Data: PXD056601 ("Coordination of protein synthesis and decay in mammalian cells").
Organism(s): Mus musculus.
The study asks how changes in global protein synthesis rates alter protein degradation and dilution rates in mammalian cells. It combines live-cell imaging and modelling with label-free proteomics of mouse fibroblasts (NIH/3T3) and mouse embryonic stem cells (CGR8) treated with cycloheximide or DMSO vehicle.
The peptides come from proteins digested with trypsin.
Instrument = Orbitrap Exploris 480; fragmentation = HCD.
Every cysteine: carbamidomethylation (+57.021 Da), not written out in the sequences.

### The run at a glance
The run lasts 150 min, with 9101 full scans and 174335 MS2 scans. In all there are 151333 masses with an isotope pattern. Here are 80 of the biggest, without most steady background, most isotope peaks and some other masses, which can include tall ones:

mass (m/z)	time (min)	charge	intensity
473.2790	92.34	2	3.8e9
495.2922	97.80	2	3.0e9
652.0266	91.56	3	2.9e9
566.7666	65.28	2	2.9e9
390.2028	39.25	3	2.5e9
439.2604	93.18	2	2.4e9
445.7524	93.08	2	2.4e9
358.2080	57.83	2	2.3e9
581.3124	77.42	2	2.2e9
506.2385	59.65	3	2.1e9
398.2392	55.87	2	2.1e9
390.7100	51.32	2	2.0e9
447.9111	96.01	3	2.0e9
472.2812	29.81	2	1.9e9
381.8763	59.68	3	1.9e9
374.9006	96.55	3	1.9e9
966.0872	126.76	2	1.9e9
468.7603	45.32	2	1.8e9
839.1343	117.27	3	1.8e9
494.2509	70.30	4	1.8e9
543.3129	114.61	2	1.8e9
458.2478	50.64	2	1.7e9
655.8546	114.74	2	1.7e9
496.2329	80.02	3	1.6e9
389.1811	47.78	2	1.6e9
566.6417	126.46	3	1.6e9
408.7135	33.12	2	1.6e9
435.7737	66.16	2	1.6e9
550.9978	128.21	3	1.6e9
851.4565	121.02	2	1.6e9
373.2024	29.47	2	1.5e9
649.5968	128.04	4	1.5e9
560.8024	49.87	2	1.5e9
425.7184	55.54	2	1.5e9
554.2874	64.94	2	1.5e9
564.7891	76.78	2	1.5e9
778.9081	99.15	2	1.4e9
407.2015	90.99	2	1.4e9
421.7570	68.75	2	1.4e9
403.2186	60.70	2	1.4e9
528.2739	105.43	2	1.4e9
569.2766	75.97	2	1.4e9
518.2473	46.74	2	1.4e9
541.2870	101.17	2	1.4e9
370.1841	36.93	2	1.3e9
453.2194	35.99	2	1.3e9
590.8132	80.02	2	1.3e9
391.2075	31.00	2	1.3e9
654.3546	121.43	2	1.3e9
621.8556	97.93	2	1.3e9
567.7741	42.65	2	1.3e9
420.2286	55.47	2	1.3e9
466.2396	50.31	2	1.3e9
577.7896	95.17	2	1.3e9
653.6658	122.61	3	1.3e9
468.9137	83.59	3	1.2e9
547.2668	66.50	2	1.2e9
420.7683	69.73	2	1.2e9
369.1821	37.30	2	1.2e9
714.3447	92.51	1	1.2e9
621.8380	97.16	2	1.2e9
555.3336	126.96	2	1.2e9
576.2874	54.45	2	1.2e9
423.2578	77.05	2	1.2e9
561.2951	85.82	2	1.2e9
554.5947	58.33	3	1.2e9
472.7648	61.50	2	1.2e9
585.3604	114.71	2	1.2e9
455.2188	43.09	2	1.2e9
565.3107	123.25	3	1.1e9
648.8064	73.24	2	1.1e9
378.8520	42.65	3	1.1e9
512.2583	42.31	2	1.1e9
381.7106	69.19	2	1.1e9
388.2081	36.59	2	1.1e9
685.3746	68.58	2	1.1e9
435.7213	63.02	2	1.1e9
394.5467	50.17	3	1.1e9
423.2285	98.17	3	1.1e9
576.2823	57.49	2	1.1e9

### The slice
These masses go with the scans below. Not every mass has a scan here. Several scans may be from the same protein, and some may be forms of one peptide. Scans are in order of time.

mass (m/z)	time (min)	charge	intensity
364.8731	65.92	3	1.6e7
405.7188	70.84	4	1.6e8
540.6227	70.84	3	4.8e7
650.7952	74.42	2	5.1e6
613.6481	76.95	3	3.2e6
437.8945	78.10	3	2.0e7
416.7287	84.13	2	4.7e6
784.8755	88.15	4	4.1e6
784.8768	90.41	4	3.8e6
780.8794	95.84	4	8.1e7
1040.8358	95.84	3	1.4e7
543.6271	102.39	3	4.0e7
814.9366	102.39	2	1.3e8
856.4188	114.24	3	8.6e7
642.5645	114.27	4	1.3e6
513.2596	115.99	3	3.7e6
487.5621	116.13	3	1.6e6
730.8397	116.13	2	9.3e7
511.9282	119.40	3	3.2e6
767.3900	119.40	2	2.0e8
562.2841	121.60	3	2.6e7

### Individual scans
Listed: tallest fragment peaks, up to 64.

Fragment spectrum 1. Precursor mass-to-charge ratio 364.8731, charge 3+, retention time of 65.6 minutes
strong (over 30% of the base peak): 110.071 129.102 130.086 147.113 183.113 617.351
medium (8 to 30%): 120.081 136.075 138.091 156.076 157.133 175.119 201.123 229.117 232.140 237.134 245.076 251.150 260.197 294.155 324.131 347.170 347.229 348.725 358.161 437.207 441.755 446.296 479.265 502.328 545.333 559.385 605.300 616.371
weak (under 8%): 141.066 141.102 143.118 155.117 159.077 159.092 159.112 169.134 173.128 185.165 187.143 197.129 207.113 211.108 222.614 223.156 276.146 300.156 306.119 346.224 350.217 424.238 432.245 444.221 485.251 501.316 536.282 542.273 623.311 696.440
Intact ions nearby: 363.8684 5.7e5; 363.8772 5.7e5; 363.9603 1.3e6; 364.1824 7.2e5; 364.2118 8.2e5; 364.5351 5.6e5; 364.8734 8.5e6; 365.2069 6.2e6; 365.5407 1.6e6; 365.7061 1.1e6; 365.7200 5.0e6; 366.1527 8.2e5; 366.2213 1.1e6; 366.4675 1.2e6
What each peak is: 147.113 (y1), 260.197 (y2), 347.229 (y3), 446.296 (y4), 559.385 (y5), 696.440 (y6), 348.725 (y6²⁺), 441.755 (y8²⁺), 211.108 (b2), 129.102 (y1-H2O), 130.086 (y1-NH3), 183.113 (a2), 306.119 (int GEH-H2O), 324.131 (int GEH), 350.217 (int HLV), 110.071 (immonium H)
Proposed sequence: E(-18.01)VGEHLVSIK, 80%; alternatively EVGE(-18.01)HLVSIK, 10%
From: Filamin-B (Flnb, Q80X90)

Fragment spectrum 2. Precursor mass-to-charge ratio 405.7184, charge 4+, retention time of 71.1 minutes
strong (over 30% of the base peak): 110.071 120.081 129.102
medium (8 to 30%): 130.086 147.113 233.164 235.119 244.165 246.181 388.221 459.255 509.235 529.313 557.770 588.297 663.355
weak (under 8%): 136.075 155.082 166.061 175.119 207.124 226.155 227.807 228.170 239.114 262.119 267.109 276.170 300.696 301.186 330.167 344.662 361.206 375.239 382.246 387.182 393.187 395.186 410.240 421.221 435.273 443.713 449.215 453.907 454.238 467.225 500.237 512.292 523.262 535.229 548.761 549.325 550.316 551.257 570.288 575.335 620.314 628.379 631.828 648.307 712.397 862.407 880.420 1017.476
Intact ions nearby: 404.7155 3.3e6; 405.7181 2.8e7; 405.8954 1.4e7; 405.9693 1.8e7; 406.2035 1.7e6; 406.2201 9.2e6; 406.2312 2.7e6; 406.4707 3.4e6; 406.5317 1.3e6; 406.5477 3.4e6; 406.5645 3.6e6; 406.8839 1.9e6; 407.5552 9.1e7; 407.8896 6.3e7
What each peak is: 147.113 (y1), 246.181 (y2), 361.206 (y3), 575.335 (y5), 712.397 (y6), 631.828 (y11²⁺), 453.907 (y12³⁺), 523.262 (b9²⁺), 129.102 (y1-H2O), 130.086 (y1-NH3), 228.170 (y2-H2O), 233.164 (a2), 207.124 (int PH-CO), 235.119 (int PH), 239.114 (int HT), 267.109 (int HE), 330.167 (int TID), 467.225 (int HTID), 535.229 (int PHENG), 648.307 (int PHENGI), 110.071 (immonium H), 120.081 (immonium F), 454.238 (y12³⁺ 13C)
Proposed sequence: FIPHENGIHTIDVK, 99%
From: Filamin-B (Flnb, Q80X90)
Probable second peptide in the scan: FKVPGVEASGPK (3+), giving 244.165 (y2), 276.170 (b2), 301.186 (y3), 375.239 (b3), 388.221 (y4), 459.255 (y5), 529.313 (b5), 588.297 (y6), 628.379 (b6)

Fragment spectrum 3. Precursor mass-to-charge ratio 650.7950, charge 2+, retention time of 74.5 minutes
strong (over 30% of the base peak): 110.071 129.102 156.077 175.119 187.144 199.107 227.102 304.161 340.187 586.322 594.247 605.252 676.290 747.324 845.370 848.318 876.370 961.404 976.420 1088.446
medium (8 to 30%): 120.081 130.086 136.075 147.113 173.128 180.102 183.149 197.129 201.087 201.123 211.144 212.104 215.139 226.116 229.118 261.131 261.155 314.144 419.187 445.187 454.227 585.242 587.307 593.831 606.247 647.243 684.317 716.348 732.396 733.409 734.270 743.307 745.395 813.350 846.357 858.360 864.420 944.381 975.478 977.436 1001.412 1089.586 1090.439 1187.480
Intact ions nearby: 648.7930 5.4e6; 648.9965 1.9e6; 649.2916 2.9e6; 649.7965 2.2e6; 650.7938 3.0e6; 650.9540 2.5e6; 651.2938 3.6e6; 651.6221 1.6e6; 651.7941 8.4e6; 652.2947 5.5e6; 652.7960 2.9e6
What each peak is: 156.077 (y1), 314.144 (y3), 445.187 (y4), 647.243 (y6), 734.270 (y7), 848.318 (y8), 961.404 (y9), 1090.439 (y10), 1187.480 (y11), 594.247 (y11²⁺), 211.144 (b2), 340.187 (b3), 944.381 (y9-NH3), 585.242 (y11-H2O²⁺), 183.149 (a2), 454.227 (int PEIN), 110.071 (immonium H)
Proposed sequence: IPEINSSDMSAH, 99%
From: Filamin-B (Flnb, Q80X90)

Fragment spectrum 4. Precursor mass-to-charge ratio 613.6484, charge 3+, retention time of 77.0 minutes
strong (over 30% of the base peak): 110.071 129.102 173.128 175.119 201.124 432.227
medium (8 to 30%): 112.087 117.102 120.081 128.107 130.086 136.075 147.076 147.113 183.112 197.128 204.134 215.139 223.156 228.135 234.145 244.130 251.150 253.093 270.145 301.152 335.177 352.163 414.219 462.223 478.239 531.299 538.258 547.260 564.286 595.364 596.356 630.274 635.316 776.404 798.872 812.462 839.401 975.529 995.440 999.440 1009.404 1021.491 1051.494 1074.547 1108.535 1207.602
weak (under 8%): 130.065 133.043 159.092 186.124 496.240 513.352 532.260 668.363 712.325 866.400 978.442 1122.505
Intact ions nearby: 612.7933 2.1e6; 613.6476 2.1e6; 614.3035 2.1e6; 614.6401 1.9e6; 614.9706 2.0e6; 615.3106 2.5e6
What each peak is: 147.113 (y1), 204.134 (y2), 335.177 (y3), 432.227 (y4), 531.299 (y5), 1074.547 (y10), 776.404 (y15²⁺), 201.124 (b2), 129.102 (y1-H2O), 130.086 (y1-NH3), 186.124 (y2-H2O), 414.219 (y8-NH3²⁺), 183.112 (b2-H2O), 270.145 (b3-H2O), 173.128 (a2), 478.239 (int PSGHV), 110.071 (immonium H)
Proposed sequence: VTSPSGHVTEAEIVPMGK, 90%
From: Filamin-B (Flnb, Q80X90)

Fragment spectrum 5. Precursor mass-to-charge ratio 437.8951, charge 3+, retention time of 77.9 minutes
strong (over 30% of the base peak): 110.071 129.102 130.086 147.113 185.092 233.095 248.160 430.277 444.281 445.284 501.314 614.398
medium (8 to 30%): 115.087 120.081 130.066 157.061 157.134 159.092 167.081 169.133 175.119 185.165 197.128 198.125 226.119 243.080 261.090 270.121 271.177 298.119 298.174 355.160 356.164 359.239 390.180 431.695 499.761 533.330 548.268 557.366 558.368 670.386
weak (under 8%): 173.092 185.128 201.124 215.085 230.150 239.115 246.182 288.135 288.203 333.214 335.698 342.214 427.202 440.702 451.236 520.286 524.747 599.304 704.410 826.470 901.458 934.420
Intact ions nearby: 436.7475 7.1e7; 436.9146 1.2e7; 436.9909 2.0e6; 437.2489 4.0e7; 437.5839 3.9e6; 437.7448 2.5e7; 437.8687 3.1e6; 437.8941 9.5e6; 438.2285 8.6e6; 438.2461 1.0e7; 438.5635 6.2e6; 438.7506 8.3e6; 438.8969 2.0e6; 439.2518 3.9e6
What each peak is: 147.113 (y1), 246.182 (y2), 333.214 (y3), 533.330 (y5), 670.386 (y6), 335.698 (y6²⁺), 226.119 (b2), 355.160 (b3), 390.180 (b7²⁺), 440.702 (b8²⁺), 129.102 (y1-H2O), 130.086 (y1-NH3), 599.304 (y11-NH3²⁺), 431.695 (b8-H2O²⁺), 524.747 (b10-H2O²⁺), 198.125 (a2), 110.071 (immonium H)
Proposed sequence: PQEMGVHTVSVK, 99%
From: Filamin-B (Flnb, Q80X90)

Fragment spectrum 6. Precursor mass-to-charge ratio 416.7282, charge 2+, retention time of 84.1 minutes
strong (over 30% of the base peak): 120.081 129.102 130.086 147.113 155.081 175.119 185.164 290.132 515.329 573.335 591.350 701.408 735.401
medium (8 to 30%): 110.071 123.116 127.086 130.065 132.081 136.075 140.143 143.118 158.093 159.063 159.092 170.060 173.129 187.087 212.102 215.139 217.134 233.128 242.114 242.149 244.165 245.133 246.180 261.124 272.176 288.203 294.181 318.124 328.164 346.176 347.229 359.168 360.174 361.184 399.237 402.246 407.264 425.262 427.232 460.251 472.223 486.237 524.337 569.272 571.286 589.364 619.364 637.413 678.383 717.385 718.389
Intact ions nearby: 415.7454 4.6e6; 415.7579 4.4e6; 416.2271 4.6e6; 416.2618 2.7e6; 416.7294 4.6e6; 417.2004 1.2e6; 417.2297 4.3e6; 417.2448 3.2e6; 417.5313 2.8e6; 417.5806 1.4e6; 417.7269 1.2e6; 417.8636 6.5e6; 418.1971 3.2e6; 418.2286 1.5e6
What each peak is: 147.113 (y1), 246.180 (y2), 347.229 (y3), 591.350 (y5), 678.383 (y6), 735.401 (y7), 155.081 (b2), 242.114 (b3), 486.237 (b5), 129.102 (y1-H2O), 130.086 (y1-NH3), 573.335 (y5-H2O), 569.272 (b6-H2O), 127.086 (a2), 328.164 (int PFT-H2O), 346.176 (int PFT), 120.081 (immonium F)
Proposed sequence: PGSPFTVK, 90%
From: Filamin-B (Flnb, Q80X90) (or a close relative)

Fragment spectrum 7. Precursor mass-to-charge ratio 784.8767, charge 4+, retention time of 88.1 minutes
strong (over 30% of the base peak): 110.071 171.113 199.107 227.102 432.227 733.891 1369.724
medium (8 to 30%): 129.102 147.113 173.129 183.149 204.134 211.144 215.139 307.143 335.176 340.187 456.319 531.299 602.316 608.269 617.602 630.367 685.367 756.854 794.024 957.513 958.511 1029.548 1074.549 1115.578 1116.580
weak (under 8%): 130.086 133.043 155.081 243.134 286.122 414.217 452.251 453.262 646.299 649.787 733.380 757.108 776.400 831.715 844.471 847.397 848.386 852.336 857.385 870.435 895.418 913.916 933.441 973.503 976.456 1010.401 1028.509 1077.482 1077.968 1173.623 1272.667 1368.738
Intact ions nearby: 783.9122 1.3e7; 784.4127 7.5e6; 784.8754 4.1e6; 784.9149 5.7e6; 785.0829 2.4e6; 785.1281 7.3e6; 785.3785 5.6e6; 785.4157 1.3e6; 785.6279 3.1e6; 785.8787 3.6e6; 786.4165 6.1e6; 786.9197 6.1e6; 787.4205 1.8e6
Compared with scan 4, the neutral mass is about 1297.55 Da heavier. Recurring here: scan 4's y1, y2, y3, y4, y5, y10 and y15²⁺.
What each peak is: 147.113 (y1), 204.134 (y2), 335.176 (y3), 432.227 (y4), 531.299 (y5), 844.471 (y8), 973.503 (y9), 1074.549 (y10), 1173.623 (y11), 776.400 (y15²⁺), 870.435 (y17²⁺), 857.385 (y25³⁺), 895.418 (y26³⁺), 211.144 (b2), 340.187 (b3), 453.262 (b4), 649.787 (b12²⁺), 913.916 (b18²⁺), 831.715 (b24³⁺), 129.102 (y1-H2O), 130.086 (y1-NH3), 414.217 (y8-NH3²⁺), 183.149 (a2), 286.122 (int PMG), 110.071 (immonium H)
Proposed sequence: IPEINSSDM(+15.99)SAHVTSPSGHVTEAEIVPMGK, 99%
From: Filamin-B (Flnb, Q80X90)
Probable second peptide in the scan: TPPGVSAPTEPLLCK (2+), giving 199.107 (b2), 307.143 (y2), 452.251 (b5), 630.367 (y5), 957.513 (y8), 1115.578 (y10)

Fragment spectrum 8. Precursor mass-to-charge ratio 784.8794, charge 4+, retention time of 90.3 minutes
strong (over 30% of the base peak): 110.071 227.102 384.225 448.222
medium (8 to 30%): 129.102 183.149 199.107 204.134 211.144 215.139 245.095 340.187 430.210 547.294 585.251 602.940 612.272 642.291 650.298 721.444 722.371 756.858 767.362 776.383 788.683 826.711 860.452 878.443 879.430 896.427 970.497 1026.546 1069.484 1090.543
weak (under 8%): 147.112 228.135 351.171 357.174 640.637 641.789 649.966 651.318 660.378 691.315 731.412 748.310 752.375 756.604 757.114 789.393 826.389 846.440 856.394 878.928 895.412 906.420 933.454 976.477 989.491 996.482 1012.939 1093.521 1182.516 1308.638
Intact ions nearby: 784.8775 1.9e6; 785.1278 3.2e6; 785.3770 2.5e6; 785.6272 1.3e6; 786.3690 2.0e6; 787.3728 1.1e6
Same precursor as scan 7, but 2 min later. A modification may sit on another residue here, which would move the fragments between the two sites. Shared peaks include that scan's b2, b3, y1, y2 and y26³⁺.
What each peak is: 147.112 (y1), 204.134 (y2), 351.171 (y3), 448.222 (y4), 547.294 (y5), 660.378 (y6), 860.452 (y8), 989.491 (y9), 1090.543 (y10), 878.443 (y17²⁺), 996.482 (y19²⁺), 895.412 (y26³⁺), 756.604 (y29⁴⁺), 211.144 (b2), 340.187 (b3), 856.394 (b8), 641.789 (b12²⁺), 691.315 (b13²⁺), 649.966 (b19³⁺), 826.389 (b24³⁺), 129.102 (y1-H2O), 384.225 (y4-CH4SO), 430.210 (y4-H2O), 1026.546 (y10-CH4SO), 1308.638 (y12-H2O), 183.149 (a2), 199.107 (int PE-CO), 227.102 (int PE), 228.135 (int IN), 245.095 (int PM(+15.99)), 357.174 (int EIN), 110.071 (immonium H), 642.291 (b12²⁺ 13C), 650.298 (b19³⁺ 13C), 756.858 (y29⁴⁺ 13C), 757.114 (y29⁴⁺ 13C2)
Proposed sequence: IPEINSSDMSAHVTSPSGHVTEAEIVPM(+15.99)GK, 99%
From: Filamin-B (Flnb, Q80X90)

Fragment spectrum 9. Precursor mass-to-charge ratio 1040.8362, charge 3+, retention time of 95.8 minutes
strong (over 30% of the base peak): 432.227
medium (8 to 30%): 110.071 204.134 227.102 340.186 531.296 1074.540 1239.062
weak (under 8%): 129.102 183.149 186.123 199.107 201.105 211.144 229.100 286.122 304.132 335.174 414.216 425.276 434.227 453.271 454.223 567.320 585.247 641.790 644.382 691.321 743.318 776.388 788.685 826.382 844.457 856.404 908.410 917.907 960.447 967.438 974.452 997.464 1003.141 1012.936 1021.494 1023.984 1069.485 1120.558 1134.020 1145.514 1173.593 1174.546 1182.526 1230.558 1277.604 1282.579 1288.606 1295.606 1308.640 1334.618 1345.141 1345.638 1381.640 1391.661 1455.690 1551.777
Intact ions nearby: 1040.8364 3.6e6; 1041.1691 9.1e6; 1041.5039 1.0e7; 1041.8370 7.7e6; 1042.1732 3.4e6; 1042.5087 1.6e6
Against scan 7, the neutral mass is about 15.99 Da lighter. Shared peaks include that scan's b4, y2, y3, y4, y5, y8, y10 and y15²⁺. Shifted by that mass, divided by the ion's charge: that scan's b12²⁺ to 641.790.
What each peak is: 204.134 (y2), 335.174 (y3), 432.227 (y4), 531.296 (y5), 644.382 (y6), 844.457 (y8), 1074.540 (y10), 1551.777 (y15), 776.388 (y15²⁺), 1277.604 (y25²⁺), 1334.618 (y26²⁺), 1455.690 (y28²⁺), 1003.141 (y29³⁺), 211.144 (b2), 340.186 (b3), 453.271 (b4), 567.320 (b5), 856.404 (b8), 1145.514 (b11), 1282.579 (b12), 641.790 (b12²⁺), 1381.640 (b13), 691.321 (b13²⁺), 974.452 (b19²⁺), 1023.984 (b20²⁺), 1174.546 (b23²⁺), 1239.062 (b24²⁺), 1295.606 (b25²⁺), 1345.141 (b26²⁺), 129.102 (y1-H2O), 186.123 (y2-H2O), 414.216 (y8-NH3²⁺), 1230.558 (b24-NH3²⁺), 183.149 (a2), 425.276 (a4), 199.107 (int PE-CO), 201.105 (int PM-CO), 227.102 (int PE), 229.100 (int PM), 286.122 (int PMG), 110.071 (immonium H), 1345.638 (b26²⁺ 13C)
Proposed sequence: IPEINSSDMSAHVTSPSGHVTEAEIVPMGK, 99%
From: Filamin-B (Flnb, Q80X90)

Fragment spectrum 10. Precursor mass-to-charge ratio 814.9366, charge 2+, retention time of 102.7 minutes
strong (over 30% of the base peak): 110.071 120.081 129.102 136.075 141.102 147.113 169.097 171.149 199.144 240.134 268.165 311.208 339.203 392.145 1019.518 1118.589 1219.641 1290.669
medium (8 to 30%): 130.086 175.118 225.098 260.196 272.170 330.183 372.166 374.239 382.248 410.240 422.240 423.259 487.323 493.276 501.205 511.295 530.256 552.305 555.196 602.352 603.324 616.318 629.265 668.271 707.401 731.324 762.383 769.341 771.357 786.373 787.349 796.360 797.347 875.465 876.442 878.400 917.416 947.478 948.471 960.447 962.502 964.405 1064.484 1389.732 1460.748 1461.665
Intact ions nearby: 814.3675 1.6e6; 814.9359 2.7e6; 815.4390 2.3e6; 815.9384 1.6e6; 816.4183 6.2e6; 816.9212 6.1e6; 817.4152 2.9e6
What each peak is: 147.113 (y1), 260.196 (y2), 374.239 (y3), 487.323 (y4), 602.352 (y5), 762.383 (y6), 875.465 (y7), 962.502 (y8), 1019.518 (y9), 1118.589 (y10), 1219.641 (y11), 1290.669 (y12), 1389.732 (y13), 169.097 (b2), 240.134 (b3), 339.203 (b4), 410.240 (b5), 129.102 (y1-H2O), 130.086 (y1-NH3), 493.276 (b6-H2O), 141.102 (a2), 311.208 (a4), 382.248 (a5), 268.165 (int PAV)
Proposed sequence: APAVATVGSICDLNLK, 99%
From: Filamin-B (Flnb, Q80X90)

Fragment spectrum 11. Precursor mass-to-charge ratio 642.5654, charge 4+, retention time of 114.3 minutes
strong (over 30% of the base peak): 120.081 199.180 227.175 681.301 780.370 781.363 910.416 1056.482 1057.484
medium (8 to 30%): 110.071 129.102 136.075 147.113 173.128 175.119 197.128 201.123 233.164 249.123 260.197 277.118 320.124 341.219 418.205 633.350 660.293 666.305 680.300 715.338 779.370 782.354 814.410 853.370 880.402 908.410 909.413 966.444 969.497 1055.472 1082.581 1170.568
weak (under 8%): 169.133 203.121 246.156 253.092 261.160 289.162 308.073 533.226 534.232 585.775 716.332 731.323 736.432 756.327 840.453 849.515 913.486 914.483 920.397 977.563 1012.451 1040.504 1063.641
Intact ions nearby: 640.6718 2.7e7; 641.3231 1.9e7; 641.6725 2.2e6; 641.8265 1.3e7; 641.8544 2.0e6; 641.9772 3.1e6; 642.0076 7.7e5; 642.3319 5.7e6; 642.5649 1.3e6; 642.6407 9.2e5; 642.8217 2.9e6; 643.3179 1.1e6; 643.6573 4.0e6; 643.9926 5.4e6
What each peak is: 175.119 (y1), 246.156 (y2), 660.293 (y6), 731.323 (y7), 756.327 (b6), 853.370 (b7), 110.071 (immonium H), 120.081 (immonium F), 136.075 (immonium Y)
Proposed sequence: FNDEHIPDSPYLVPVIAPSDDAR, 90%
From: Filamin-B (Flnb, Q80X90)
Probable second peptide in the scan: ILFEVFDENR (2+), giving 227.175 (b2), 289.162 (y2), 418.205 (y3), 533.226 (y4), 680.300 (y5), 779.370 (y6), 908.410 (y7), 1055.472 (y8)

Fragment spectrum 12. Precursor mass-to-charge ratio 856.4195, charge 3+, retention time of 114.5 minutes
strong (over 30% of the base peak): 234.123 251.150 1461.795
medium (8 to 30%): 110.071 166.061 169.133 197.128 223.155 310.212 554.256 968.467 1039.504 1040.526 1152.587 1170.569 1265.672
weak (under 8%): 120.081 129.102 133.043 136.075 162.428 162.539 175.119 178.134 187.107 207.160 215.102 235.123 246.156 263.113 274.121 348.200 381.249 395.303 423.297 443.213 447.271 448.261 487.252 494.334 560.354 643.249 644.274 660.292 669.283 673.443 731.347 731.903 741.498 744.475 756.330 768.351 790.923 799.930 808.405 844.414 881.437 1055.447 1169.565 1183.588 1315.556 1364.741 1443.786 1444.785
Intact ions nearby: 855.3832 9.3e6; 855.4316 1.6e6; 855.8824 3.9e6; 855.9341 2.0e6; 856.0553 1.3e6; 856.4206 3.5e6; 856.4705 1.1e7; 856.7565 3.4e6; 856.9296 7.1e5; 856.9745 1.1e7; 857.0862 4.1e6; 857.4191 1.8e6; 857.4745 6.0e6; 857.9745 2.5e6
Same neutral mass as scan 11, in a different charge state and at about the same time. The peaks in common include that scan's b6, y1, y2 and y6.
What each peak is: 175.119 (y1), 246.156 (y2), 660.292 (y6), 844.414 (y8), 1040.526 (y10), 643.249 (b5), 756.330 (b6), 1055.447 (b9), 1315.556 (b11), 234.123 (a2), 110.071 (immonium H), 120.081 (immonium F), 136.075 (immonium Y)
Proposed sequence: FNDEHIPDSPYLVPVIAPSDDAR, 90%
From: Filamin-B (Flnb, Q80X90)
Probable second peptide in the scan: LHPVILASIVDSYER (2+), giving 251.150 (b2), 348.200 (b3), 447.271 (b4), 554.256 (y4), 560.354 (b5), 669.283 (y5), 673.443 (b6), 744.475 (b7), 768.351 (y6), 881.437 (y7), 968.467 (y8), 1039.504 (y9), 1152.587 (y10), 1265.672 (y11), 1364.741 (y12), 1461.795 (y13)

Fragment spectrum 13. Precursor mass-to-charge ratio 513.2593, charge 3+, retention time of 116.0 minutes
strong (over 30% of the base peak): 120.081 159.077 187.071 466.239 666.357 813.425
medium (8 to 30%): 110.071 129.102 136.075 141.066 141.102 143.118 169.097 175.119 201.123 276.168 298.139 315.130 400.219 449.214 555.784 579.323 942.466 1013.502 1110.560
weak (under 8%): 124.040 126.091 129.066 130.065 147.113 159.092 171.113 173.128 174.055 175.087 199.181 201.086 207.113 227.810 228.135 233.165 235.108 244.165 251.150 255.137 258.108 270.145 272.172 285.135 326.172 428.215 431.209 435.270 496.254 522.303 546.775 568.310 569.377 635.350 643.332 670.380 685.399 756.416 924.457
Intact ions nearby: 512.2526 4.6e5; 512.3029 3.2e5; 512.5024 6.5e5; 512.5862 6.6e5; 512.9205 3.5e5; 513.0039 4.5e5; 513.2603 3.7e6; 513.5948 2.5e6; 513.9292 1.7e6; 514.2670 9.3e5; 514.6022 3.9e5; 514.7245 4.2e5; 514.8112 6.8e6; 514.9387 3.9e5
What each peak is: 175.119 (y1), 276.168 (y2), 466.239 (y3), 579.323 (y4), 666.357 (y5), 813.425 (y6), 942.466 (y7), 1013.502 (y8), 1110.560 (y9), 555.784 (y9²⁺), 187.071 (b2), 258.108 (b3), 315.130 (b4), 428.215 (b5), 449.214 (y3-NH3), 924.457 (y7-H2O), 546.775 (y9-H2O²⁺), 159.077 (a2), 400.219 (a5), 129.066 (int AG), 141.102 (int PA-CO), 143.118 (int GI-CO), 169.097 (int PA), 171.113 (int GI), 173.128 (int SI-CO), 201.086 (int EA), 201.123 (int SI), 207.113 (int FS-CO), 235.108 (int FS), 298.139 (int PAE), 120.081 (immonium F), 159.092 (immonium W)
Proposed sequence: GEAGIPAEFSIW(+3.99)TR, 90%
From: Filamin-B (Flnb, Q80X90)

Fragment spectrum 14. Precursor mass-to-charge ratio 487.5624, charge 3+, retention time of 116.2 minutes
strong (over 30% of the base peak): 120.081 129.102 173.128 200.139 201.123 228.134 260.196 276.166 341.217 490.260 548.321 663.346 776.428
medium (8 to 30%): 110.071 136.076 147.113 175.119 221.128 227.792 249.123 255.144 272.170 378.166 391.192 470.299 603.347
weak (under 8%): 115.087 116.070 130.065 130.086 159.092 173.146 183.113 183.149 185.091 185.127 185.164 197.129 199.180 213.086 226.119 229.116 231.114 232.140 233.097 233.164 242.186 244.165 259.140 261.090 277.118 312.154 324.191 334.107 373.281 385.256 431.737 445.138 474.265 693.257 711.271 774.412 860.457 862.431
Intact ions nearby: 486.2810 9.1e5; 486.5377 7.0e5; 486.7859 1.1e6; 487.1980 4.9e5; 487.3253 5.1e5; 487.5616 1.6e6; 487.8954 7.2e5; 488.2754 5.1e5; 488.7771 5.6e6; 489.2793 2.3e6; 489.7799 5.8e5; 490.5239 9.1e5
What each peak is: 175.119 (y1), 276.166 (y2), 391.192 (y3), 490.260 (y4), 603.347 (y5), 249.123 (b2), 378.166 (b3), 711.271 (b6), 259.140 (y2-NH3), 231.114 (b2-H2O), 693.257 (b6-H2O), 221.128 (a2), 334.107 (int MSD), 120.081 (immonium F)
Proposed sequence: TFEMSDFIVDTR, 99%
From: Filamin-B (Flnb, Q80X90)

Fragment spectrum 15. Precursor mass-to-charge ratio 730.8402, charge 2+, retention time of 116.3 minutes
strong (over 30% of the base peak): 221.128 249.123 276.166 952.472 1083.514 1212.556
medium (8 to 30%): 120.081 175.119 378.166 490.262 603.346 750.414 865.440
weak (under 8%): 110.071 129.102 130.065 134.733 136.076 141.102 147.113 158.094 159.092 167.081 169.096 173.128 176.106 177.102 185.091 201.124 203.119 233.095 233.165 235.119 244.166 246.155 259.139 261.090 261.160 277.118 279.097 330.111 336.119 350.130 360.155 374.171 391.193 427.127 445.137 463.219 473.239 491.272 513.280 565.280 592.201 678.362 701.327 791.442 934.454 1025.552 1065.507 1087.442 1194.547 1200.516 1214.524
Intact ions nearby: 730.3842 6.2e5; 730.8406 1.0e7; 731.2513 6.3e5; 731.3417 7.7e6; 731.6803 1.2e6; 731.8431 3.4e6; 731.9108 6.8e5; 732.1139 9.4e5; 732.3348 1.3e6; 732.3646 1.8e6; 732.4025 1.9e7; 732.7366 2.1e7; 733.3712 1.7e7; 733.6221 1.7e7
The same neutral mass as scan 14, in a different charge state and at about the same time. Recurring here: scan 14's b2, b3, y1, y2, y3, y4 and y5.
What each peak is: 175.119 (y1), 276.166 (y2), 391.193 (y3), 490.262 (y4), 603.346 (y5), 750.414 (y6), 865.440 (y7), 952.472 (y8), 1083.514 (y9), 1212.556 (y10), 249.123 (b2), 378.166 (b3), 158.094 (y1-NH3), 259.139 (y2-NH3), 374.171 (y3-NH3), 473.239 (y4-NH3), 934.454 (y8-H2O), 1065.507 (y9-H2O), 1194.547 (y10-H2O), 360.155 (b3-H2O), 221.128 (a2), 233.095 (int EM-CO), 233.165 (int FI-CO), 261.090 (int EM), 261.160 (int FI), 277.118 (int FE), 463.219 (int SDFI), 120.081 (immonium F)
Proposed sequence: TFEMSDFIVDTR, 99%
From: Filamin-B (Flnb, Q80X90)

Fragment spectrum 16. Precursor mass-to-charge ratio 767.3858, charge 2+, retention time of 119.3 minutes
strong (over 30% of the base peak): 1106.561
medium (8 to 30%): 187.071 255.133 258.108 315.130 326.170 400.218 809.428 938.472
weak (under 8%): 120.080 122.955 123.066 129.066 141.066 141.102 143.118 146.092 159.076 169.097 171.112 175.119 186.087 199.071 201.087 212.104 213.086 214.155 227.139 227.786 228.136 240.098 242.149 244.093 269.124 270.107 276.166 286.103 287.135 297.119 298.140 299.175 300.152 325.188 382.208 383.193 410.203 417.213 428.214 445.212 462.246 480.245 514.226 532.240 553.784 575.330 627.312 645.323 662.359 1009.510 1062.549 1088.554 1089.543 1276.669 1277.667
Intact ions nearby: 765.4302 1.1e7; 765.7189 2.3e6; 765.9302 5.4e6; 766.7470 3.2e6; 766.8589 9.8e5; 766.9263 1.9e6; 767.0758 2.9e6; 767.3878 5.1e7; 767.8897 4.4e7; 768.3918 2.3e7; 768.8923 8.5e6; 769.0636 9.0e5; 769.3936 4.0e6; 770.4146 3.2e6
Compared with scan 13, this peptide measures about 4.00 Da lighter. The peaks in common include scan 13's b2, b3, b4, b5, y1 and y2. Moved by the same mass: scan 13's y3 to 462.246, y4 to 575.330, y5 to 662.359, y6 to 809.428, y7 to 938.472.
What each peak is: 175.119 (y1), 276.166 (y2), 462.246 (y3), 575.330 (y4), 662.359 (y5), 809.428 (y6), 938.472 (y7), 1009.510 (y8), 1106.561 (y9), 553.784 (y9²⁺), 1276.669 (y11), 187.071 (b2), 258.108 (b3), 315.130 (b4), 428.214 (b5), 1088.554 (y9-H2O), 1089.543 (y9-NH3), 240.098 (b3-H2O), 297.119 (b4-H2O), 410.203 (b5-H2O), 159.076 (a2), 287.135 (a4), 400.218 (a5), 129.066 (int AG), 141.102 (int PA-CO), 143.118 (int GI-CO), 169.097 (int PA), 171.112 (int GI), 201.087 (int EA), 242.149 (int AGI), 298.140 (int PAE), 532.240 (int PAEFS), 645.323 (int PAEFSI), 120.080 (immonium F), 1277.667 (y11 13C)
Proposed sequence: GEAGIPAEFSIWTR, 99%
From: Filamin-B (Flnb, Q80X90)

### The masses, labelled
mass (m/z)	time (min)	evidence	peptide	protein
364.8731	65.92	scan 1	E(-18.01)VGEHLVSIK (site uncertain)	Flnb
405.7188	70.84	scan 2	FIPHENGIHTIDVK	Flnb
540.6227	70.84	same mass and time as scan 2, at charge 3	FIPHENGIHTIDVK	Flnb
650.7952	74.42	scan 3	IPEINSSDMSAH	Flnb
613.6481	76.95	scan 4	VTSPSGHVTEAEIVPMGK	Flnb
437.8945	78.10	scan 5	PQEMGVHTVSVK	Flnb
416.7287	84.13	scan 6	PGSPFTVK	Flnb (or a close relative)
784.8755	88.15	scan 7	IPEINSSDM(+15.99)SAHVTSPSGHVTEAEIVPMGK	Flnb
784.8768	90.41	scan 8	IPEINSSDMSAHVTSPSGHVTEAEIVPM(+15.99)GK	Flnb
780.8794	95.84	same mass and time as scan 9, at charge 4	IPEINSSDMSAHVTSPSGHVTEAEIVPMGK	Flnb
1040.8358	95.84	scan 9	IPEINSSDMSAHVTSPSGHVTEAEIVPMGK	Flnb
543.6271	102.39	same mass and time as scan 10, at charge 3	APAVATVGSICDLNLK	Flnb
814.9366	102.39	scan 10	APAVATVGSICDLNLK	Flnb
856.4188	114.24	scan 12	FNDEHIPDSPYLVPVIAPSDDAR	Flnb
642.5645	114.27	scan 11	FNDEHIPDSPYLVPVIAPSDDAR	Flnb
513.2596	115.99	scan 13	GEAGIPAEFSIW(+3.99)TR	Flnb
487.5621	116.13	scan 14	TFEMSDFIVDTR	Flnb
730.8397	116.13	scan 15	TFEMSDFIVDTR	Flnb
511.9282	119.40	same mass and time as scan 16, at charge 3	GEAGIPAEFSIWTR	Flnb
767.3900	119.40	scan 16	GEAGIPAEFSIWTR	Flnb
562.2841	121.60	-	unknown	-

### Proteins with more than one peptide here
- Scans 1, 2, 3, 4, 5, 6, 7, 8, 9, 10, 11, 12, 13, 14, 15 and 16: 11 peptides of Filamin-B (Flnb, Q80X90). These scans cover residues 1970-1979, 2017-2028, 2081-2088, 2105-2150, 2159-2170, 2206-2219, 2266-2288 and 2347-2360 of its 2602 residues. 1 of the peptides could also come from a close relative.